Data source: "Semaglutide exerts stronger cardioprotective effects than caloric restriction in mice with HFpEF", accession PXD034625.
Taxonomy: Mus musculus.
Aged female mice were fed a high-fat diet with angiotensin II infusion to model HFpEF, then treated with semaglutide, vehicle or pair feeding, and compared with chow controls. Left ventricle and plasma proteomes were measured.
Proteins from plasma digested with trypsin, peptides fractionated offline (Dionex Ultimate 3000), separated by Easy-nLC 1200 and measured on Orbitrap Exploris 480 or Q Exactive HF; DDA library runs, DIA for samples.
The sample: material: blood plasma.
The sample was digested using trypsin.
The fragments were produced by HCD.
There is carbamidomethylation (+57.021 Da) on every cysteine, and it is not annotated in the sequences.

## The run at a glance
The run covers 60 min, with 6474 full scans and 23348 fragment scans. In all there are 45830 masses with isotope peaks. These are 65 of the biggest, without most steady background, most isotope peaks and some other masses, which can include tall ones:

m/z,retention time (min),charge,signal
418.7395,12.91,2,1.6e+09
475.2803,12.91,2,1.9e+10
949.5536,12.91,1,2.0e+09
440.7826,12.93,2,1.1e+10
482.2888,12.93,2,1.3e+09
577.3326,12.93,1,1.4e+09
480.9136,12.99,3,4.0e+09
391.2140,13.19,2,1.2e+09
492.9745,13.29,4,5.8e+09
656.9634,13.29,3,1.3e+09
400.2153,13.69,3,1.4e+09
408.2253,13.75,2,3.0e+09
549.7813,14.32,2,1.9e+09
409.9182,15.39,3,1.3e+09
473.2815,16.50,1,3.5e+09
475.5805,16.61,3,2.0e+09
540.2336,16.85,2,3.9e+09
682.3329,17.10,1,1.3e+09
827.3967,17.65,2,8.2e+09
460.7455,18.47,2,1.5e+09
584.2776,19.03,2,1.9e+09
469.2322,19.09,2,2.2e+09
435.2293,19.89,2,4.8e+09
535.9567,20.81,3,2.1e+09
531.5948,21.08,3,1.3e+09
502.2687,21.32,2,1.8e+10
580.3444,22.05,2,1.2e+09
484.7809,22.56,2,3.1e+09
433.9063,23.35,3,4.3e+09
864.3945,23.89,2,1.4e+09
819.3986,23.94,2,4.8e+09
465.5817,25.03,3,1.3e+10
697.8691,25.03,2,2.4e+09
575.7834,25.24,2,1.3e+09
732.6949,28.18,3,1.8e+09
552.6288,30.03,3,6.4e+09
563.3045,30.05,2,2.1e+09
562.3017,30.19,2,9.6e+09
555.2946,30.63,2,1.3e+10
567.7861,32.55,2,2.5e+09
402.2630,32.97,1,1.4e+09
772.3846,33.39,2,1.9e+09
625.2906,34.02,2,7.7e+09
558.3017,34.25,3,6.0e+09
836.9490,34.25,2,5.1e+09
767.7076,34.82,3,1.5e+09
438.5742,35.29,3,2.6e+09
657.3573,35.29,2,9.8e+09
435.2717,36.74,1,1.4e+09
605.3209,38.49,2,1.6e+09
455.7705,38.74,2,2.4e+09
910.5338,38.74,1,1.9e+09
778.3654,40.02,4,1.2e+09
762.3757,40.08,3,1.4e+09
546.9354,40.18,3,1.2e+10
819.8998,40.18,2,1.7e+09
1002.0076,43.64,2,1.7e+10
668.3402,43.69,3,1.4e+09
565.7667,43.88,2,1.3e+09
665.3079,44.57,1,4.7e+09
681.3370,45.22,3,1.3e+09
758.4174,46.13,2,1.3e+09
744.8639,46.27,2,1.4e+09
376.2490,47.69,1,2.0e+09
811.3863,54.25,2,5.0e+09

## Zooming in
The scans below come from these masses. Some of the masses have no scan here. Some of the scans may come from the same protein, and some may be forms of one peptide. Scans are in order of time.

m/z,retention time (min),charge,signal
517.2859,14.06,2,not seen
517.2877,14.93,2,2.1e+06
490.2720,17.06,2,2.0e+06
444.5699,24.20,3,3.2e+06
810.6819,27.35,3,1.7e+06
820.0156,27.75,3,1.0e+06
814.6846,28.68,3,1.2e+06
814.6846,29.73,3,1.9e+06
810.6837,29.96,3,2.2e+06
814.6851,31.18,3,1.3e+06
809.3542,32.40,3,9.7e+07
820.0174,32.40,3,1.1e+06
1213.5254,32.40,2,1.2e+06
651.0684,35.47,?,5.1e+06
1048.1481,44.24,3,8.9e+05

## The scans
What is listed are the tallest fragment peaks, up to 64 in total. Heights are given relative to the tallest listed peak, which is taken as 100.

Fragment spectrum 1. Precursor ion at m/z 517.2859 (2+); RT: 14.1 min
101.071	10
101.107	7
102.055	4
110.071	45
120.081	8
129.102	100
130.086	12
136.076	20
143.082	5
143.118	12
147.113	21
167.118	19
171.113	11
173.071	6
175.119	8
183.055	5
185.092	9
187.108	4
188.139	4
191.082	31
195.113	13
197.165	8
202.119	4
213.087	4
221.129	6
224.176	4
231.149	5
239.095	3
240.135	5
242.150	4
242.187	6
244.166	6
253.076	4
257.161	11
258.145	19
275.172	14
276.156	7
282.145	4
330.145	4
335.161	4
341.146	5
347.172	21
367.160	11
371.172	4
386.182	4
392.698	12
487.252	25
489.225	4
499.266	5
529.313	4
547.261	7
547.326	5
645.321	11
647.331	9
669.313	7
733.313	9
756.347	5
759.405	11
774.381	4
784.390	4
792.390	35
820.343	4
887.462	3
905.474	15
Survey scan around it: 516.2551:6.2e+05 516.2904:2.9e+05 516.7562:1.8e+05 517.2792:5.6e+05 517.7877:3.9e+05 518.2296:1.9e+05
Ranked matches: {"KLFGTPN[Deamidated]QK": "very strong, 98%"}
Protein: Epidermal growth factor receptor (Egfr, Q01279)
Identified fragments:
101.071	10	imm. Q
101.107	7	a1
102.055	4	unassigned
110.071	45	unassigned
120.081	8	imm. F
129.102	100	y1-H2O
130.086	12	y1-NH3
136.076	20	unassigned
143.082	5	unassigned
143.118	12	unassigned
147.113	21	y1
167.118	19	unassigned
171.113	11	unassigned
173.071	6	unassigned
175.119	8	unassigned
183.055	5	unassigned
185.092	9	unassigned
187.108	4	unassigned
188.139	4	unassigned
191.082	31	unassigned
195.113	13	unassigned
197.165	8	unassigned
202.119	4	unassigned
213.087	4	unassigned
221.129	6	unassigned
224.176	4	b2-H2O
231.149	5	unassigned
239.095	3	unassigned
240.135	5	unassigned
242.150	4	unassigned
242.187	6	b2
244.166	6	unassigned
253.076	4	unassigned
257.161	11	y2-H2O
258.145	19	y2-NH3
275.172	14	y2
276.156	7	unassigned
282.145	4	unassigned
330.145	4	unassigned
335.161	4	unassigned
341.146	5	internal PN[Deamidated]Q
347.172	21	unassigned
367.160	11	unassigned
371.172	4	unassigned
386.182	4	unassigned
392.698	12	unassigned
487.252	25	y4
489.225	4	unassigned
499.266	5	unassigned
529.313	4	b5-H2O
547.261	7	unassigned
547.326	5	b5
645.321	11	y6
647.331	9	unassigned
669.313	7	unassigned
733.313	9	unassigned
756.347	5	unassigned
759.405	11	b7
774.381	4	y7-H2O
784.390	4	unassigned
792.390	35	y7
820.343	4	unassigned
887.462	3	b8
905.474	15	y8

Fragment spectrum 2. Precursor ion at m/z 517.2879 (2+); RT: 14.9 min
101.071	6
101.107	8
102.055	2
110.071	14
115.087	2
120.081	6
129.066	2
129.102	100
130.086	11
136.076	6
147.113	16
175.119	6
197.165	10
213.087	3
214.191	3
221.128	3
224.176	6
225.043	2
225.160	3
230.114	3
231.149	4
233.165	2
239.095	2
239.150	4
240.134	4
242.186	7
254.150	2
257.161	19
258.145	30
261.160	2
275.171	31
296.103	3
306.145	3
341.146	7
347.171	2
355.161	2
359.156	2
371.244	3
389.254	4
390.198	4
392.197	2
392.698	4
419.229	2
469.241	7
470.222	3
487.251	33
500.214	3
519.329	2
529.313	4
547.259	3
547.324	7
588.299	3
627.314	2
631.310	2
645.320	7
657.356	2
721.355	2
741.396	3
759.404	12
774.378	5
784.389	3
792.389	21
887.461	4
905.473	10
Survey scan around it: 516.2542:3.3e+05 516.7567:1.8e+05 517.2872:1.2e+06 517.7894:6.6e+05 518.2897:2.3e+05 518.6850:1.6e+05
Same precursor as scan 1. Recurring here: scan 1's b7, b8, y1, y2, y4, y6, y7 and y8.
Ranked matches: {"KLFGTPN[Deamidated]QK": "very strong, 99%"}
Protein: Epidermal growth factor receptor (Egfr, Q01279)
Identified fragments:
101.071	6	imm. Q
101.107	8	a1
102.055	2	unassigned
110.071	14	unassigned
115.087	2	unassigned
120.081	6	imm. F
129.066	2	unassigned
129.102	100	y1-H2O
130.086	11	y1-NH3
136.076	6	unassigned
147.113	16	y1
175.119	6	unassigned
197.165	10	unassigned
213.087	3	internal PN[Deamidated]
214.191	3	a2
221.128	3	unassigned
224.176	6	b2-H2O
225.043	2	unassigned
225.160	3	b2-NH3
230.114	3	unassigned
231.149	4	unassigned
233.165	2	internal LF-CO
239.095	2	unassigned
239.150	4	unassigned
240.134	4	unassigned
242.186	7	b2
254.150	2	unassigned
257.161	19	y2-H2O
258.145	30	y2-NH3
261.160	2	internal LF
275.171	31	y2
296.103	3	unassigned
306.145	3	internal FGT
341.146	7	internal PN[Deamidated]Q
347.171	2	unassigned
355.161	2	unassigned
359.156	2	unassigned
371.244	3	b3-H2O
389.254	4	b3
390.198	4	y3
392.197	2	unassigned
392.698	4	unassigned
419.229	2	internal LFGT
469.241	7	y4-H2O
470.222	3	y4-NH3
487.251	33	y4
500.214	3	unassigned
519.329	2	a5
529.313	4	b5-H2O
547.259	3	unassigned
547.324	7	b5
588.299	3	y5
627.314	2	y6-H2O
631.310	2	unassigned
645.320	7	y6
657.356	2	unassigned
721.355	2	unassigned
741.396	3	b7-H2O
759.404	12	b7
774.378	5	y7-H2O
784.389	3	unassigned
792.389	21	y7
887.461	4	b8
905.473	10	y8

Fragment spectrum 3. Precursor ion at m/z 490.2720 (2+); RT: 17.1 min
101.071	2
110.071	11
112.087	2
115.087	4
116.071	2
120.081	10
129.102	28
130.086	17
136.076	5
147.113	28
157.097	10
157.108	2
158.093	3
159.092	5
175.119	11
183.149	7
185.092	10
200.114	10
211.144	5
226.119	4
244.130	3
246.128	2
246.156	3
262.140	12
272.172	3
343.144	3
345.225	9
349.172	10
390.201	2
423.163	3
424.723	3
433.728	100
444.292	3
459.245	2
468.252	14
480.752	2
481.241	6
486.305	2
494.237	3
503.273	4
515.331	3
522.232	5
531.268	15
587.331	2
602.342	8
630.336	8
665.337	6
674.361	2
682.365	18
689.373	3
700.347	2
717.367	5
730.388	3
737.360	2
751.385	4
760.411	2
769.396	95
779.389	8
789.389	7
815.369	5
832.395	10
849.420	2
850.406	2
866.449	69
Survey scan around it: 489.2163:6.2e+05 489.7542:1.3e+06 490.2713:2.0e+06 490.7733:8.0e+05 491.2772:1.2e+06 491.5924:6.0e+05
Ranked matches: no confident match

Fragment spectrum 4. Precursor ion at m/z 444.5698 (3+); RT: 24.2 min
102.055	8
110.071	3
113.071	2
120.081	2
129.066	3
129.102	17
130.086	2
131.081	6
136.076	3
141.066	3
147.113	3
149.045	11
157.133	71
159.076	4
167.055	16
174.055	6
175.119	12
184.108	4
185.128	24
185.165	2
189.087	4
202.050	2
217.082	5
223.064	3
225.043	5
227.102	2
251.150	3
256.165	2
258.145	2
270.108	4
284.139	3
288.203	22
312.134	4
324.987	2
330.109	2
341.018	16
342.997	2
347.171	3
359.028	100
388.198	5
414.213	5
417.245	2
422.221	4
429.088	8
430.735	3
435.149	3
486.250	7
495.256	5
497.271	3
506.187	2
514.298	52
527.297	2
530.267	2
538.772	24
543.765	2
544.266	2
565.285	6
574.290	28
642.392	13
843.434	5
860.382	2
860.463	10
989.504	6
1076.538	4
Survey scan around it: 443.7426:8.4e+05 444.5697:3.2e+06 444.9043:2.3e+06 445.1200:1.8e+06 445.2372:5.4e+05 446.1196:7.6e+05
Ranked matches: {"ALASEW[Dioxidation]KPEIR": "strong, 90%"}
Protein: Neural cell adhesion molecule 1 (Ncam1, P13595)
Identified fragments:
102.055	8	imm. E
110.071	3	unassigned
113.071	2	unassigned
120.081	2	unassigned
129.066	3	unassigned
129.102	17	unassigned
130.086	2	unassigned
131.081	6	internal AS-CO
136.076	3	unassigned
141.066	3	internal AS-H2O
147.113	3	unassigned
149.045	11	unassigned
157.133	71	a2
159.076	4	internal AS
167.055	16	unassigned
174.055	6	unassigned
175.119	12	y1
184.108	4	unassigned
185.128	24	b2
185.165	2	unassigned
189.087	4	internal SE-CO
202.050	2	unassigned
217.082	5	internal SE
223.064	3	unassigned
225.043	5	unassigned
227.102	2	internal PE
251.150	3	unassigned
256.165	2	b3
258.145	2	unassigned
270.108	4	unassigned
284.139	3	unassigned
288.203	22	y2
312.134	4	unassigned
324.987	2	unassigned
330.109	2	unassigned
341.018	16	unassigned
342.997	2	unassigned
347.171	3	internal W[Dioxidation]K
359.028	100	unassigned
388.198	5	unassigned
414.213	5	unassigned
417.245	2	y3
422.221	4	y6-NH3(2+)
429.088	8	unassigned
430.735	3	y6(2+)
435.149	3	internal SEW[Dioxidation]
486.250	7	y7-H2O(2+)
495.256	5	y7(2+)
497.271	3	y4-NH3
506.187	2	internal ASEW[Dioxidation]
514.298	52	y4
527.297	2	unassigned
530.267	2	unassigned
538.772	24	y8(2+)
543.765	2	unassigned
544.266	2	unassigned
565.285	6	y9-H2O(2+)
574.290	28	y9(2+)
642.392	13	y5
843.434	5	y6-NH3
860.382	2	unassigned
860.463	10	y6
989.504	6	y7
1076.538	4	y8

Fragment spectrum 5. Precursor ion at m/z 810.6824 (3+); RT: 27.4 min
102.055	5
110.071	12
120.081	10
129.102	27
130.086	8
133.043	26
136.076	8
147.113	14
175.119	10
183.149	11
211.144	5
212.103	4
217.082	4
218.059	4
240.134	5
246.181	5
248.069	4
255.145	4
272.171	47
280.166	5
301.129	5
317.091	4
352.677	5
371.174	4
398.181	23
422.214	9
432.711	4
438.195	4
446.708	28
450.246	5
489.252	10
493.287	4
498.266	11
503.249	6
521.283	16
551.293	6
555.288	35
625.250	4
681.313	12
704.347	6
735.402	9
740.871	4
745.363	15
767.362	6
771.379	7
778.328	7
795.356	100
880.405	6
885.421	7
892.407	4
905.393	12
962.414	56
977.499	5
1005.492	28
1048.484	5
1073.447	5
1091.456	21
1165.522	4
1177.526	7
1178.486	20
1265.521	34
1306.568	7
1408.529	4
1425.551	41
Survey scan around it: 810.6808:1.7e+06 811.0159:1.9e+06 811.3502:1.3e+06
Ranked matches: {"AVNHVCNPLCSSEGCW[Trp->Kynurenin]GPEPR": "strong, 90%"}
Protein: Epidermal growth factor receptor (Egfr, Q01279)
Identified fragments:
102.055	5	imm. E
110.071	12	imm. H
120.081	10	unassigned
129.102	27	unassigned
130.086	8	unassigned
133.043	26	imm. C(cam)
136.076	8	unassigned
147.113	14	unassigned
175.119	10	y1
183.149	11	internal PL-CO
211.144	5	internal PL
212.103	4	internal NP
217.082	4	internal SE
218.059	4	internal GC
240.134	5	unassigned
246.181	5	unassigned
248.069	4	internal CS
255.145	4	y2-NH3
272.171	47	y2
280.166	5	unassigned
301.129	5	unassigned
317.091	4	unassigned
352.677	5	unassigned
371.174	4	internal PLC
398.181	23	b7(2+)
422.214	9	b4
432.711	4	unassigned
438.195	4	b8-NH3(2+)
446.708	28	b8(2+)
450.246	5	internal VNHV
489.252	10	unassigned
493.287	4	a5
498.266	11	y4
503.249	6	b9(2+)
521.283	16	b5
551.293	6	unassigned
555.288	35	y5
625.250	4	unassigned
681.313	12	b6
704.347	6	unassigned
735.402	9	unassigned
740.871	4	unassigned
745.363	15	y6
767.362	6	a7
771.379	7	unassigned
778.328	7	b7-NH3
795.356	100	b7
880.405	6	unassigned
885.421	7	unassigned
892.407	4	b8
905.393	12	y7
962.414	56	y8
977.499	5	a9
1005.492	28	b9
1048.484	5	unassigned
1073.447	5	y18(2+)
1091.456	21	y9
1165.522	4	b10
1177.526	7	unassigned
1178.486	20	y10
1265.521	34	y11
1306.568	7	unassigned
1408.529	4	y12-NH3
1425.551	41	y12

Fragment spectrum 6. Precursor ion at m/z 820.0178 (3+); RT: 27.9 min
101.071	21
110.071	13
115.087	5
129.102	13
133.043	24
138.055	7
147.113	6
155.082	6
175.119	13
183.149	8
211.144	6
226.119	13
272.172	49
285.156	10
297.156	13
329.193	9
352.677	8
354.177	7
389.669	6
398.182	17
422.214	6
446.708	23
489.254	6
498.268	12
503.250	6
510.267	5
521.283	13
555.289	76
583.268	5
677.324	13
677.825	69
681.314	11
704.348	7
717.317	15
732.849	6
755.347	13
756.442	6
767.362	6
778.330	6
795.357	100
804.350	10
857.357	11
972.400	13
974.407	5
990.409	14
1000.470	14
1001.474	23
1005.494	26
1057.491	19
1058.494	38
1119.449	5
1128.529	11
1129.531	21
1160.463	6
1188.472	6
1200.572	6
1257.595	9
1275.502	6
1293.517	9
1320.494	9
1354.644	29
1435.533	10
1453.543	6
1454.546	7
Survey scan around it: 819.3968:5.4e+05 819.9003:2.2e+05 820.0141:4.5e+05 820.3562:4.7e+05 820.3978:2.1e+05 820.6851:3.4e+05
Relative to scan 5, the neutral mass is about 28.01 Da heavier. The peaks in common include that scan's b7(2+), b8(2+), b9, b9(2+), y1, y2, y4 and y5. Shifted by that mass: that scan's y8 to 990.409, y9 to 1119.449, y11 to 1293.517, y12 to 1453.543.
Ranked matches: {"AVNHVCNPLCSSEGCW[Dioxidation]GPEPR": "strong, 90%"}
Protein: Epidermal growth factor receptor (Egfr, Q01279)
Identified fragments:
101.071	21	unassigned
110.071	13	imm. H
115.087	5	unassigned
129.102	13	unassigned
133.043	24	imm. C(cam)
138.055	7	unassigned
147.113	6	unassigned
155.082	6	internal GP
175.119	13	y1
183.149	8	internal PL-CO
211.144	6	internal PL
226.119	13	unassigned
272.172	49	y2
285.156	10	b3
297.156	13	unassigned
329.193	9	unassigned
352.677	8	unassigned
354.177	7	unassigned
389.669	6	b7-NH3(2+)
398.182	17	b7(2+)
422.214	6	b4
446.708	23	b8(2+)
489.254	6	unassigned
498.268	12	y4
503.250	6	b9(2+)
510.267	5	unassigned
521.283	13	b5
555.289	76	y5
583.268	5	b10(2+)
677.324	13	unassigned
677.825	69	unassigned
681.314	11	b6
704.348	7	unassigned
717.317	15	unassigned
732.849	6	unassigned
755.347	13	y6-H2O
756.442	6	unassigned
767.362	6	a7
778.330	6	b7-NH3
795.357	100	b7
804.350	10	unassigned
857.357	11	unassigned
972.400	13	y8-H2O
974.407	5	unassigned
990.409	14	y8
1000.470	14	unassigned
1001.474	23	unassigned
1005.494	26	b9
1057.491	19	unassigned
1058.494	38	unassigned
1119.449	5	y9
1128.529	11	unassigned
1129.531	21	unassigned
1160.463	6	unassigned
1188.472	6	y10-H2O
1200.572	6	unassigned
1257.595	9	unassigned
1275.502	6	y11-H2O
1293.517	9	y11
1320.494	9	unassigned
1354.644	29	unassigned
1435.533	10	y12-H2O
1453.543	6	y12
1454.546	7	y12 13C

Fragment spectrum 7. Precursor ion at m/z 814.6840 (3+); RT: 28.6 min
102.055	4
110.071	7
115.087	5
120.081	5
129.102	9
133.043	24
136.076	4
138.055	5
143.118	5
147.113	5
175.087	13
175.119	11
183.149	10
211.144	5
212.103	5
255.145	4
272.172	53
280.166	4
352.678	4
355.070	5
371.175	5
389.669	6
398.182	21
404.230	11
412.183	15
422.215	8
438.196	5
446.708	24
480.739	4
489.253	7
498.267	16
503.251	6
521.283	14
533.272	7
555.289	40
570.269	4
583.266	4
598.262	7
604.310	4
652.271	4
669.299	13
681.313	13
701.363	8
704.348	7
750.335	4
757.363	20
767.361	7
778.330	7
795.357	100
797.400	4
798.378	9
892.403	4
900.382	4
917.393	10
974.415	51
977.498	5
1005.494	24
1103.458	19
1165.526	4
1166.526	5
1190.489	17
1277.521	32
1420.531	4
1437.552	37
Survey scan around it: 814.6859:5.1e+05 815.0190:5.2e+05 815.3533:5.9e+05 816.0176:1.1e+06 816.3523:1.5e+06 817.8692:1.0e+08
Compared with scan 5, this peptide measures about 12.00 Da heavier. Recurring here: scan 5's b8(2+), b9, b9(2+), b10, y1, y2, y4 and y5. Moved by the same mass: that scan's y6 to 757.363, y7 to 917.393, y8 to 974.415, y9 to 1103.458, y10 to 1190.489.
Ranked matches: {"AVNHVCNPLCSSEGCW[Oxidation]GPEPR": "strong, 90%"}
Protein: Epidermal growth factor receptor (Egfr, Q01279)
Identified fragments:
102.055	4	imm. E
110.071	7	imm. H
115.087	5	unassigned
120.081	5	unassigned
129.102	9	unassigned
133.043	24	imm. C(cam)
136.076	4	unassigned
138.055	5	unassigned
143.118	5	a2
147.113	5	unassigned
175.087	13	unassigned
175.119	11	y1
183.149	10	internal PL-CO
211.144	5	internal PL
212.103	5	internal NP
255.145	4	y2-NH3
272.172	53	y2
280.166	4	unassigned
352.678	4	unassigned
355.070	5	unassigned
371.175	5	internal PLC
389.669	6	b7-NH3(2+)
398.182	21	b7(2+)
404.230	11	unassigned
412.183	15	unassigned
422.215	8	b4
438.196	5	b8-NH3(2+)
446.708	24	b8(2+)
480.739	4	unassigned
489.253	7	unassigned
498.267	16	y4
503.251	6	b9(2+)
521.283	14	b5
533.272	7	unassigned
555.289	40	y5
570.269	4	unassigned
583.266	4	b10(2+)
598.262	7	unassigned
604.310	4	unassigned
652.271	4	unassigned
669.299	13	unassigned
681.313	13	b6
701.363	8	unassigned
704.348	7	unassigned
750.335	4	unassigned
757.363	20	y6
767.361	7	a7
778.330	7	b7-NH3
795.357	100	b7
797.400	4	unassigned
798.378	9	unassigned
892.403	4	b8
900.382	4	unassigned
917.393	10	y7
974.415	51	y8
977.498	5	a9
1005.494	24	b9
1103.458	19	y9
1165.526	4	b10
1166.526	5	b10 13C
1190.489	17	y10
1277.521	32	y11
1420.531	4	y12-NH3
1437.552	37	y12

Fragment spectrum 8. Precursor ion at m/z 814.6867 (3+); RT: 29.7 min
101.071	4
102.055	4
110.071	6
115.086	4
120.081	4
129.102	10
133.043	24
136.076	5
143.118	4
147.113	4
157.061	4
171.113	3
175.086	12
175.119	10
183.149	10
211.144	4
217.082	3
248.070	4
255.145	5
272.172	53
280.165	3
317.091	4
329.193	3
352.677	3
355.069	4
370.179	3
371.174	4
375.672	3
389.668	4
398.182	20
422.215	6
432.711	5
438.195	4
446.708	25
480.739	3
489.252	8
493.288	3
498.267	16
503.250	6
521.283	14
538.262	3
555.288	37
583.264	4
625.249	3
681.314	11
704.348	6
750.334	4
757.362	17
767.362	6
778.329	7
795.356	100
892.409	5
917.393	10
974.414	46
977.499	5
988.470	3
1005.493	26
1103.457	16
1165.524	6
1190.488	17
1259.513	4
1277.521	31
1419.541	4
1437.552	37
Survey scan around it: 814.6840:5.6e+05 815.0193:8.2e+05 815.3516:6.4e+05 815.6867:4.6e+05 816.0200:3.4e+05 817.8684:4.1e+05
The same precursor as scan 7. The peaks in common include that scan's y5, y6, y7, y8, y9, y10, y11 and y12.
Ranked matches: {"AVNHVCNPLCSSEGCW[Oxidation]GPEPR": "strong, 90%"}
Protein: Epidermal growth factor receptor (Egfr, Q01279)
Identified fragments:
101.071	4	unassigned
102.055	4	imm. E
110.071	6	imm. H
115.086	4	unassigned
120.081	4	unassigned
129.102	10	unassigned
133.043	24	imm. C(cam)
136.076	5	unassigned
143.118	4	a2
147.113	4	unassigned
157.061	4	unassigned
171.113	3	b2
175.086	12	unassigned
175.119	10	y1
183.149	10	internal PL-CO
211.144	4	internal PL
217.082	3	internal SE
248.070	4	internal CS
255.145	5	y2-NH3
272.172	53	y2
280.165	3	unassigned
317.091	4	unassigned
329.193	3	unassigned
352.677	3	unassigned
355.069	4	unassigned
370.179	3	y6-H2O(2+)
371.174	4	internal PLC
375.672	3	unassigned
389.668	4	b7-NH3(2+)
398.182	20	b7(2+)
422.215	6	b4
432.711	5	unassigned
438.195	4	b8-NH3(2+)
446.708	25	b8(2+)
480.739	3	unassigned
489.252	8	unassigned
493.288	3	a5
498.267	16	y4
503.250	6	b9(2+)
521.283	14	b5
538.262	3	y5-NH3
555.288	37	y5
583.264	4	b10(2+)
625.249	3	unassigned
681.314	11	b6
704.348	6	unassigned
750.334	4	unassigned
757.362	17	y6
767.362	6	a7
778.329	7	b7-NH3
795.356	100	b7
892.409	5	b8
917.393	10	y7
974.414	46	y8
977.499	5	a9
988.470	3	b9-NH3
1005.493	26	b9
1103.457	16	y9
1165.524	6	b10
1190.488	17	y10
1259.513	4	y11-H2O
1277.521	31	y11
1419.541	4	y12-H2O
1437.552	37	y12

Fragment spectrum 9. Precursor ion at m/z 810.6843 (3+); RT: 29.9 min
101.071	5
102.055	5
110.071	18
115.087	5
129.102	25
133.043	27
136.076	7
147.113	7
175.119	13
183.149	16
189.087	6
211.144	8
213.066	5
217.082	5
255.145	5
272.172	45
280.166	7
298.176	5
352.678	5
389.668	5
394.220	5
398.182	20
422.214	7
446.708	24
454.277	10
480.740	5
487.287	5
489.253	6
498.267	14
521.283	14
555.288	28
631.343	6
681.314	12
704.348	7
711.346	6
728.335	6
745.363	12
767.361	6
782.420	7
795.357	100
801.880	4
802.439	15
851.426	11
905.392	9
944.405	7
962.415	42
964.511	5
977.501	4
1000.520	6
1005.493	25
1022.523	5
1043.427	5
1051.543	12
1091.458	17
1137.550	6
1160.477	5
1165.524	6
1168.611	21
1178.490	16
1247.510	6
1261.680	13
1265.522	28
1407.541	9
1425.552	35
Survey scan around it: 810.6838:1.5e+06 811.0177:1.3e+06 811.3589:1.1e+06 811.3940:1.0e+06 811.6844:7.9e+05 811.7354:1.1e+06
The same precursor as scan 5, but 3 min later. Recurring here: that scan's y5, y6, y7, y8, y9, y10, y11 and y12.
Ranked matches: {"AVNHVCNPLCSSEGCW[Trp->Kynurenin]GPEPR": "strong, 90%"}
Protein: Epidermal growth factor receptor (Egfr, Q01279)
Identified fragments:
101.071	5	unassigned
102.055	5	imm. E
110.071	18	imm. H
115.087	5	unassigned
129.102	25	unassigned
133.043	27	imm. C(cam)
136.076	7	unassigned
147.113	7	unassigned
175.119	13	y1
183.149	16	internal PL-CO
189.087	6	internal SE-CO
211.144	8	internal PL
213.066	5	unassigned
217.082	5	internal SE
255.145	5	y2-NH3
272.172	45	y2
280.166	7	unassigned
298.176	5	unassigned
352.678	5	unassigned
389.668	5	b7-NH3(2+)
394.220	5	a4
398.182	20	b7(2+)
422.214	7	b4
446.708	24	b8(2+)
454.277	10	unassigned
480.740	5	unassigned
487.287	5	unassigned
489.253	6	unassigned
498.267	14	y4
521.283	14	b5
555.288	28	y5
631.343	6	unassigned
681.314	12	b6
704.348	7	unassigned
711.346	6	unassigned
728.335	6	y6-NH3
745.363	12	y6
767.361	6	a7
782.420	7	unassigned
795.357	100	b7
801.880	4	unassigned
802.439	15	unassigned
851.426	11	unassigned
905.392	9	y7
944.405	7	y8-H2O
962.415	42	y8
964.511	5	unassigned
977.501	4	a9
1000.520	6	unassigned
1005.493	25	b9
1022.523	5	unassigned
1043.427	5	unassigned
1051.543	12	unassigned
1091.458	17	y9
1137.550	6	unassigned
1160.477	5	y10-H2O
1165.524	6	b10
1168.611	21	unassigned
1178.490	16	y10
1247.510	6	y11-H2O
1261.680	13	unassigned
1265.522	28	y11
1407.541	9	y12-H2O
1425.552	35	y12

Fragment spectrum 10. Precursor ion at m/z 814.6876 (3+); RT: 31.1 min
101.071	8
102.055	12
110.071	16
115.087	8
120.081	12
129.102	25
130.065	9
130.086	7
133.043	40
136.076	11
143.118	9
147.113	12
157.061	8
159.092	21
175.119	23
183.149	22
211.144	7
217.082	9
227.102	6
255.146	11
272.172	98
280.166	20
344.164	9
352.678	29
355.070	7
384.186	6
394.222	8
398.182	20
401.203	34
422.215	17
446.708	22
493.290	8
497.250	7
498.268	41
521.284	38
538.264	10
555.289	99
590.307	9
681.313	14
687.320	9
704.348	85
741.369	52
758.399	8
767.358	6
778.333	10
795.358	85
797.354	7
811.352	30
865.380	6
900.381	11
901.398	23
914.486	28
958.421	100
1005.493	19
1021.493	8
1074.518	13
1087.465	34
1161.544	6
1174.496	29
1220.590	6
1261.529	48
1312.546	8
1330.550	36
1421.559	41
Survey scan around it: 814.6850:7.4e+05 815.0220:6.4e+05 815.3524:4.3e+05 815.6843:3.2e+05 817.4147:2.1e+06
The same precursor as scan 8. A modification may sit on another residue here, which would move the fragments between the two sites. Shared peaks include scan 8's b5, b6, b7, b7(2+), y1, y2, y4 and y5.
Ranked matches: {"AVNHVCNP[Oxidation]LCSSEGCWGPEPR": "weak, 60%"}
Protein: Epidermal growth factor receptor (Egfr, Q01279), if the peptide is right
Identified fragments:
101.071	8	unassigned
102.055	12	imm. E
110.071	16	imm. H
115.087	8	unassigned
120.081	12	unassigned
129.102	25	unassigned
130.065	9	unassigned
130.086	7	unassigned
133.043	40	imm. C(cam)
136.076	11	unassigned
143.118	9	a2
147.113	12	unassigned
157.061	8	unassigned
159.092	21	imm. W
175.119	23	y1
183.149	22	unassigned
211.144	7	unassigned
217.082	9	internal SE
227.102	6	internal PE
255.146	11	y2-NH3
272.172	98	y2
280.166	20	unassigned
344.164	9	unassigned
352.678	29	unassigned
355.070	7	unassigned
384.186	6	y3-NH3
394.222	8	a4
398.182	20	b7(2+)
401.203	34	unassigned
422.215	17	b4
446.708	22	unassigned
493.290	8	a5
497.250	7	unassigned
498.268	41	y4
521.284	38	b5
538.264	10	y5-NH3
555.289	99	y5
590.307	9	unassigned
681.313	14	b6
687.320	9	unassigned
704.348	85	unassigned
741.369	52	y6
758.399	8	unassigned
767.358	6	a7
778.333	10	b7-NH3
795.358	85	b7
797.354	7	unassigned
811.352	30	unassigned
865.380	6	unassigned
900.381	11	unassigned
901.398	23	y7
914.486	28	unassigned
958.421	100	y8
1005.493	19	unassigned
1021.493	8	b9
1074.518	13	unassigned
1087.465	34	y9
1161.544	6	unassigned
1174.496	29	y10
1220.590	6	unassigned
1261.529	48	y11
1312.546	8	unassigned
1330.550	36	unassigned
1421.559	41	y12

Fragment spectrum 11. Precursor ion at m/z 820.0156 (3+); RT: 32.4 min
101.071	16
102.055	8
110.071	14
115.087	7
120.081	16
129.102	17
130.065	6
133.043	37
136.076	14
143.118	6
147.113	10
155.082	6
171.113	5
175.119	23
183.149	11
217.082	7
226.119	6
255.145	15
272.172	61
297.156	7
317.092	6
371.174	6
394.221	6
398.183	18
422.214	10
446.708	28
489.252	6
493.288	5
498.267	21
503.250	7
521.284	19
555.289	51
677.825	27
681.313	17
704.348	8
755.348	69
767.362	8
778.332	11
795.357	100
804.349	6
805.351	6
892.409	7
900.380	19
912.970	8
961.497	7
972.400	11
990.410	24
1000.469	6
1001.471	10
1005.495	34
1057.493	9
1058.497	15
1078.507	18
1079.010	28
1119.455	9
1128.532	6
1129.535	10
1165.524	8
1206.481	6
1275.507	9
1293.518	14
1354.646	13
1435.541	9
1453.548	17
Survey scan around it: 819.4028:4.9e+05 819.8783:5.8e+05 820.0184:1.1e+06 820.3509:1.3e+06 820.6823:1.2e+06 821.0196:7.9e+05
The same precursor as scan 6, but 5 min later. Shared peaks include scan 6's y1, y2, y4, y5, y8, y9, y11 and y12.
Ranked matches: {"AVNHVCNPLCSSEGCW[Dioxidation]GPEPR": "strong, 90%"}
Protein: Epidermal growth factor receptor (Egfr, Q01279)
Identified fragments:
101.071	16	unassigned
102.055	8	imm. E
110.071	14	imm. H
115.087	7	unassigned
120.081	16	unassigned
129.102	17	unassigned
130.065	6	unassigned
133.043	37	imm. C(cam)
136.076	14	unassigned
143.118	6	a2
147.113	10	unassigned
155.082	6	internal GP
171.113	5	b2
175.119	23	y1
183.149	11	unassigned
217.082	7	internal SE
226.119	6	unassigned
255.145	15	y2-NH3
272.172	61	y2
297.156	7	unassigned
317.092	6	unassigned
371.174	6	internal PLC
394.221	6	a4
398.183	18	b7(2+)
422.214	10	b4
446.708	28	b8(2+)
489.252	6	unassigned
493.288	5	a5
498.267	21	y4
503.250	7	b9(2+)
521.284	19	b5
555.289	51	y5
677.825	27	unassigned
681.313	17	b6
704.348	8	unassigned
755.348	69	y6-H2O
767.362	8	a7
778.332	11	b7-NH3
795.357	100	b7
804.349	6	unassigned
805.351	6	unassigned
892.409	7	b8
900.380	19	unassigned
912.970	8	unassigned
961.497	7	unassigned
972.400	11	y8-H2O
990.410	24	y8
1000.469	6	unassigned
1001.471	10	unassigned
1005.495	34	b9
1057.493	9	unassigned
1058.497	15	unassigned
1078.507	18	unassigned
1079.010	28	unassigned
1119.455	9	y9
1128.532	6	unassigned
1129.535	10	unassigned
1165.524	8	b10
1206.481	6	y10
1275.507	9	y11-H2O
1293.518	14	y11
1354.646	13	unassigned
1435.541	9	y12-H2O
1453.548	17	y12

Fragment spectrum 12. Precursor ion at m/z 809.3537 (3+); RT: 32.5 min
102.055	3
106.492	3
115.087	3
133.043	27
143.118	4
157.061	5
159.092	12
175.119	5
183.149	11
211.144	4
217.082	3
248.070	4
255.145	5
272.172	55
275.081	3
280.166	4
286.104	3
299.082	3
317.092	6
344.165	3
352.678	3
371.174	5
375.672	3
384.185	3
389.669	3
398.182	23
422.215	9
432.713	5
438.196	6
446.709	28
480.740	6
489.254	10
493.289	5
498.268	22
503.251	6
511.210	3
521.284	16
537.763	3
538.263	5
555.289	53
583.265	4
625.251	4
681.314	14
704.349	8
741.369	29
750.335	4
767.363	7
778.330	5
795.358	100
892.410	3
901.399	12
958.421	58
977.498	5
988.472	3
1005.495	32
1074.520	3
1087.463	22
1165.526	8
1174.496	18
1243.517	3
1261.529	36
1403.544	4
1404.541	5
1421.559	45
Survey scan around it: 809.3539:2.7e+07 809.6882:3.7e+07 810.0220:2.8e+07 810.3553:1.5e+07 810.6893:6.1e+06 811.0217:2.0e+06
Against scan 5, the neutral mass is about 3.99 Da lighter. Recurring here: scan 5's b8(2+), b9, b9(2+), b10, y1, y2, y4 and y5. Moved by the same mass: scan 5's y6 to 741.369, y7 to 901.399, y8 to 958.421, y9 to 1087.463, y10 to 1174.496.
Ranked matches: {"AVNHVCNPLCSSEGCWGPEPR": "very strong, 99%"}
Protein: Epidermal growth factor receptor (Egfr, Q01279)
Identified fragments:
102.055	3	imm. E
106.492	3	unassigned
115.087	3	unassigned
133.043	27	imm. C(cam)
143.118	4	a2
157.061	5	unassigned
159.092	12	imm. W
175.119	5	y1
183.149	11	internal PL-CO
211.144	4	internal PL
217.082	3	internal SE
248.070	4	internal CS
255.145	5	y2-NH3
272.172	55	y2
275.081	3	internal CN
280.166	4	unassigned
286.104	3	unassigned
299.082	3	unassigned
317.092	6	unassigned
344.165	3	unassigned
352.678	3	unassigned
371.174	5	internal PLC
375.672	3	unassigned
384.185	3	y3-NH3
389.669	3	b7-NH3(2+)
398.182	23	b7(2+)
422.215	9	b4
432.713	5	unassigned
438.196	6	b8-NH3(2+)
446.709	28	b8(2+)
480.740	6	unassigned
489.254	10	unassigned
493.289	5	a5
498.268	22	y4
503.251	6	b9(2+)
511.210	3	internal NHVC
521.284	16	b5
537.763	3	unassigned
538.263	5	y5-NH3
555.289	53	y5
583.265	4	b10(2+)
625.251	4	unassigned
681.314	14	b6
704.349	8	unassigned
741.369	29	y6
750.335	4	unassigned
767.363	7	a7
778.330	5	b7-NH3
795.358	100	b7
892.410	3	b8
901.399	12	y7
958.421	58	y8
977.498	5	a9
988.472	3	b9-NH3
1005.495	32	b9
1074.520	3	unassigned
1087.463	22	y9
1165.526	8	b10
1174.496	18	y10
1243.517	3	y11-H2O
1261.529	36	y11
1403.544	4	y12-H2O
1404.541	5	y12-NH3
1421.559	45	y12

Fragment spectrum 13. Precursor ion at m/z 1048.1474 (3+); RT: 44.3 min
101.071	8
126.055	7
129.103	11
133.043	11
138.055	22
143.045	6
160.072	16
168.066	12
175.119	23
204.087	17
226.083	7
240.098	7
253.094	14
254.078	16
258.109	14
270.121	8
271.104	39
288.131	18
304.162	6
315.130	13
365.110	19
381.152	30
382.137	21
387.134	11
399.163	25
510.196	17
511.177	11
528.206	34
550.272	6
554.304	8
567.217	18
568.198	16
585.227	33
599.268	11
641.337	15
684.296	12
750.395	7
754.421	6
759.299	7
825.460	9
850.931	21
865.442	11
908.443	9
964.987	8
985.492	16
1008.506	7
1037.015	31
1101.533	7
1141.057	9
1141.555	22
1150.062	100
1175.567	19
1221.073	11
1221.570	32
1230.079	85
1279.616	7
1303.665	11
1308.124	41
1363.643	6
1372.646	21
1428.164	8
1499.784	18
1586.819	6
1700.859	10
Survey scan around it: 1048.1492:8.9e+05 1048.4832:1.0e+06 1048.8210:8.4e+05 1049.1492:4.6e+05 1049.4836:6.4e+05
Ranked matches: no confident match

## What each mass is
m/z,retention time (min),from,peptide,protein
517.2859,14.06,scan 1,KLFGTPN[Deamidated]QK,Egfr
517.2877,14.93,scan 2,KLFGTPN[Deamidated]QK,Egfr
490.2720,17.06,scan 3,unknown,-
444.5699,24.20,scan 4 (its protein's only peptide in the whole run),ALASEW[Dioxidation]KPEIR,Ncam1 (rests on one peptide)
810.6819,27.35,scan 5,AVNHVCNPLCSSEGCW[Trp->Kynurenin]GPEPR,Egfr
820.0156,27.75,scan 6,AVNHVCNPLCSSEGCW[Dioxidation]GPEPR,Egfr
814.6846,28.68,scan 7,AVNHVCNPLCSSEGCW[Oxidation]GPEPR,Egfr
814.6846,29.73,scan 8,AVNHVCNPLCSSEGCW[Oxidation]GPEPR,Egfr
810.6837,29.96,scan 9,AVNHVCNPLCSSEGCW[Trp->Kynurenin]GPEPR,Egfr
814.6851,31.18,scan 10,AVNHVCNP[Oxidation]LCSSEGCWGPEPR (uncertain),"Egfr, if the peptide is right"
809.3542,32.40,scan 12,AVNHVCNPLCSSEGCWGPEPR,Egfr
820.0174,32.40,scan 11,AVNHVCNPLCSSEGCW[Dioxidation]GPEPR,Egfr
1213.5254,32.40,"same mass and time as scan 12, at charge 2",AVNHVCNPLCSSEGCWGPEPR,Egfr
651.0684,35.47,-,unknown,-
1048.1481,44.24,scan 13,unknown,-

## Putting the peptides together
- Scans 1, 2, 5, 6, 7, 8, 9, 11 and 12: 2 peptides of Epidermal growth factor receptor (Egfr, Q01279). These scans cover residues 479-487 and 501-521 of its 1210 residues. Scan 10 may belong here too.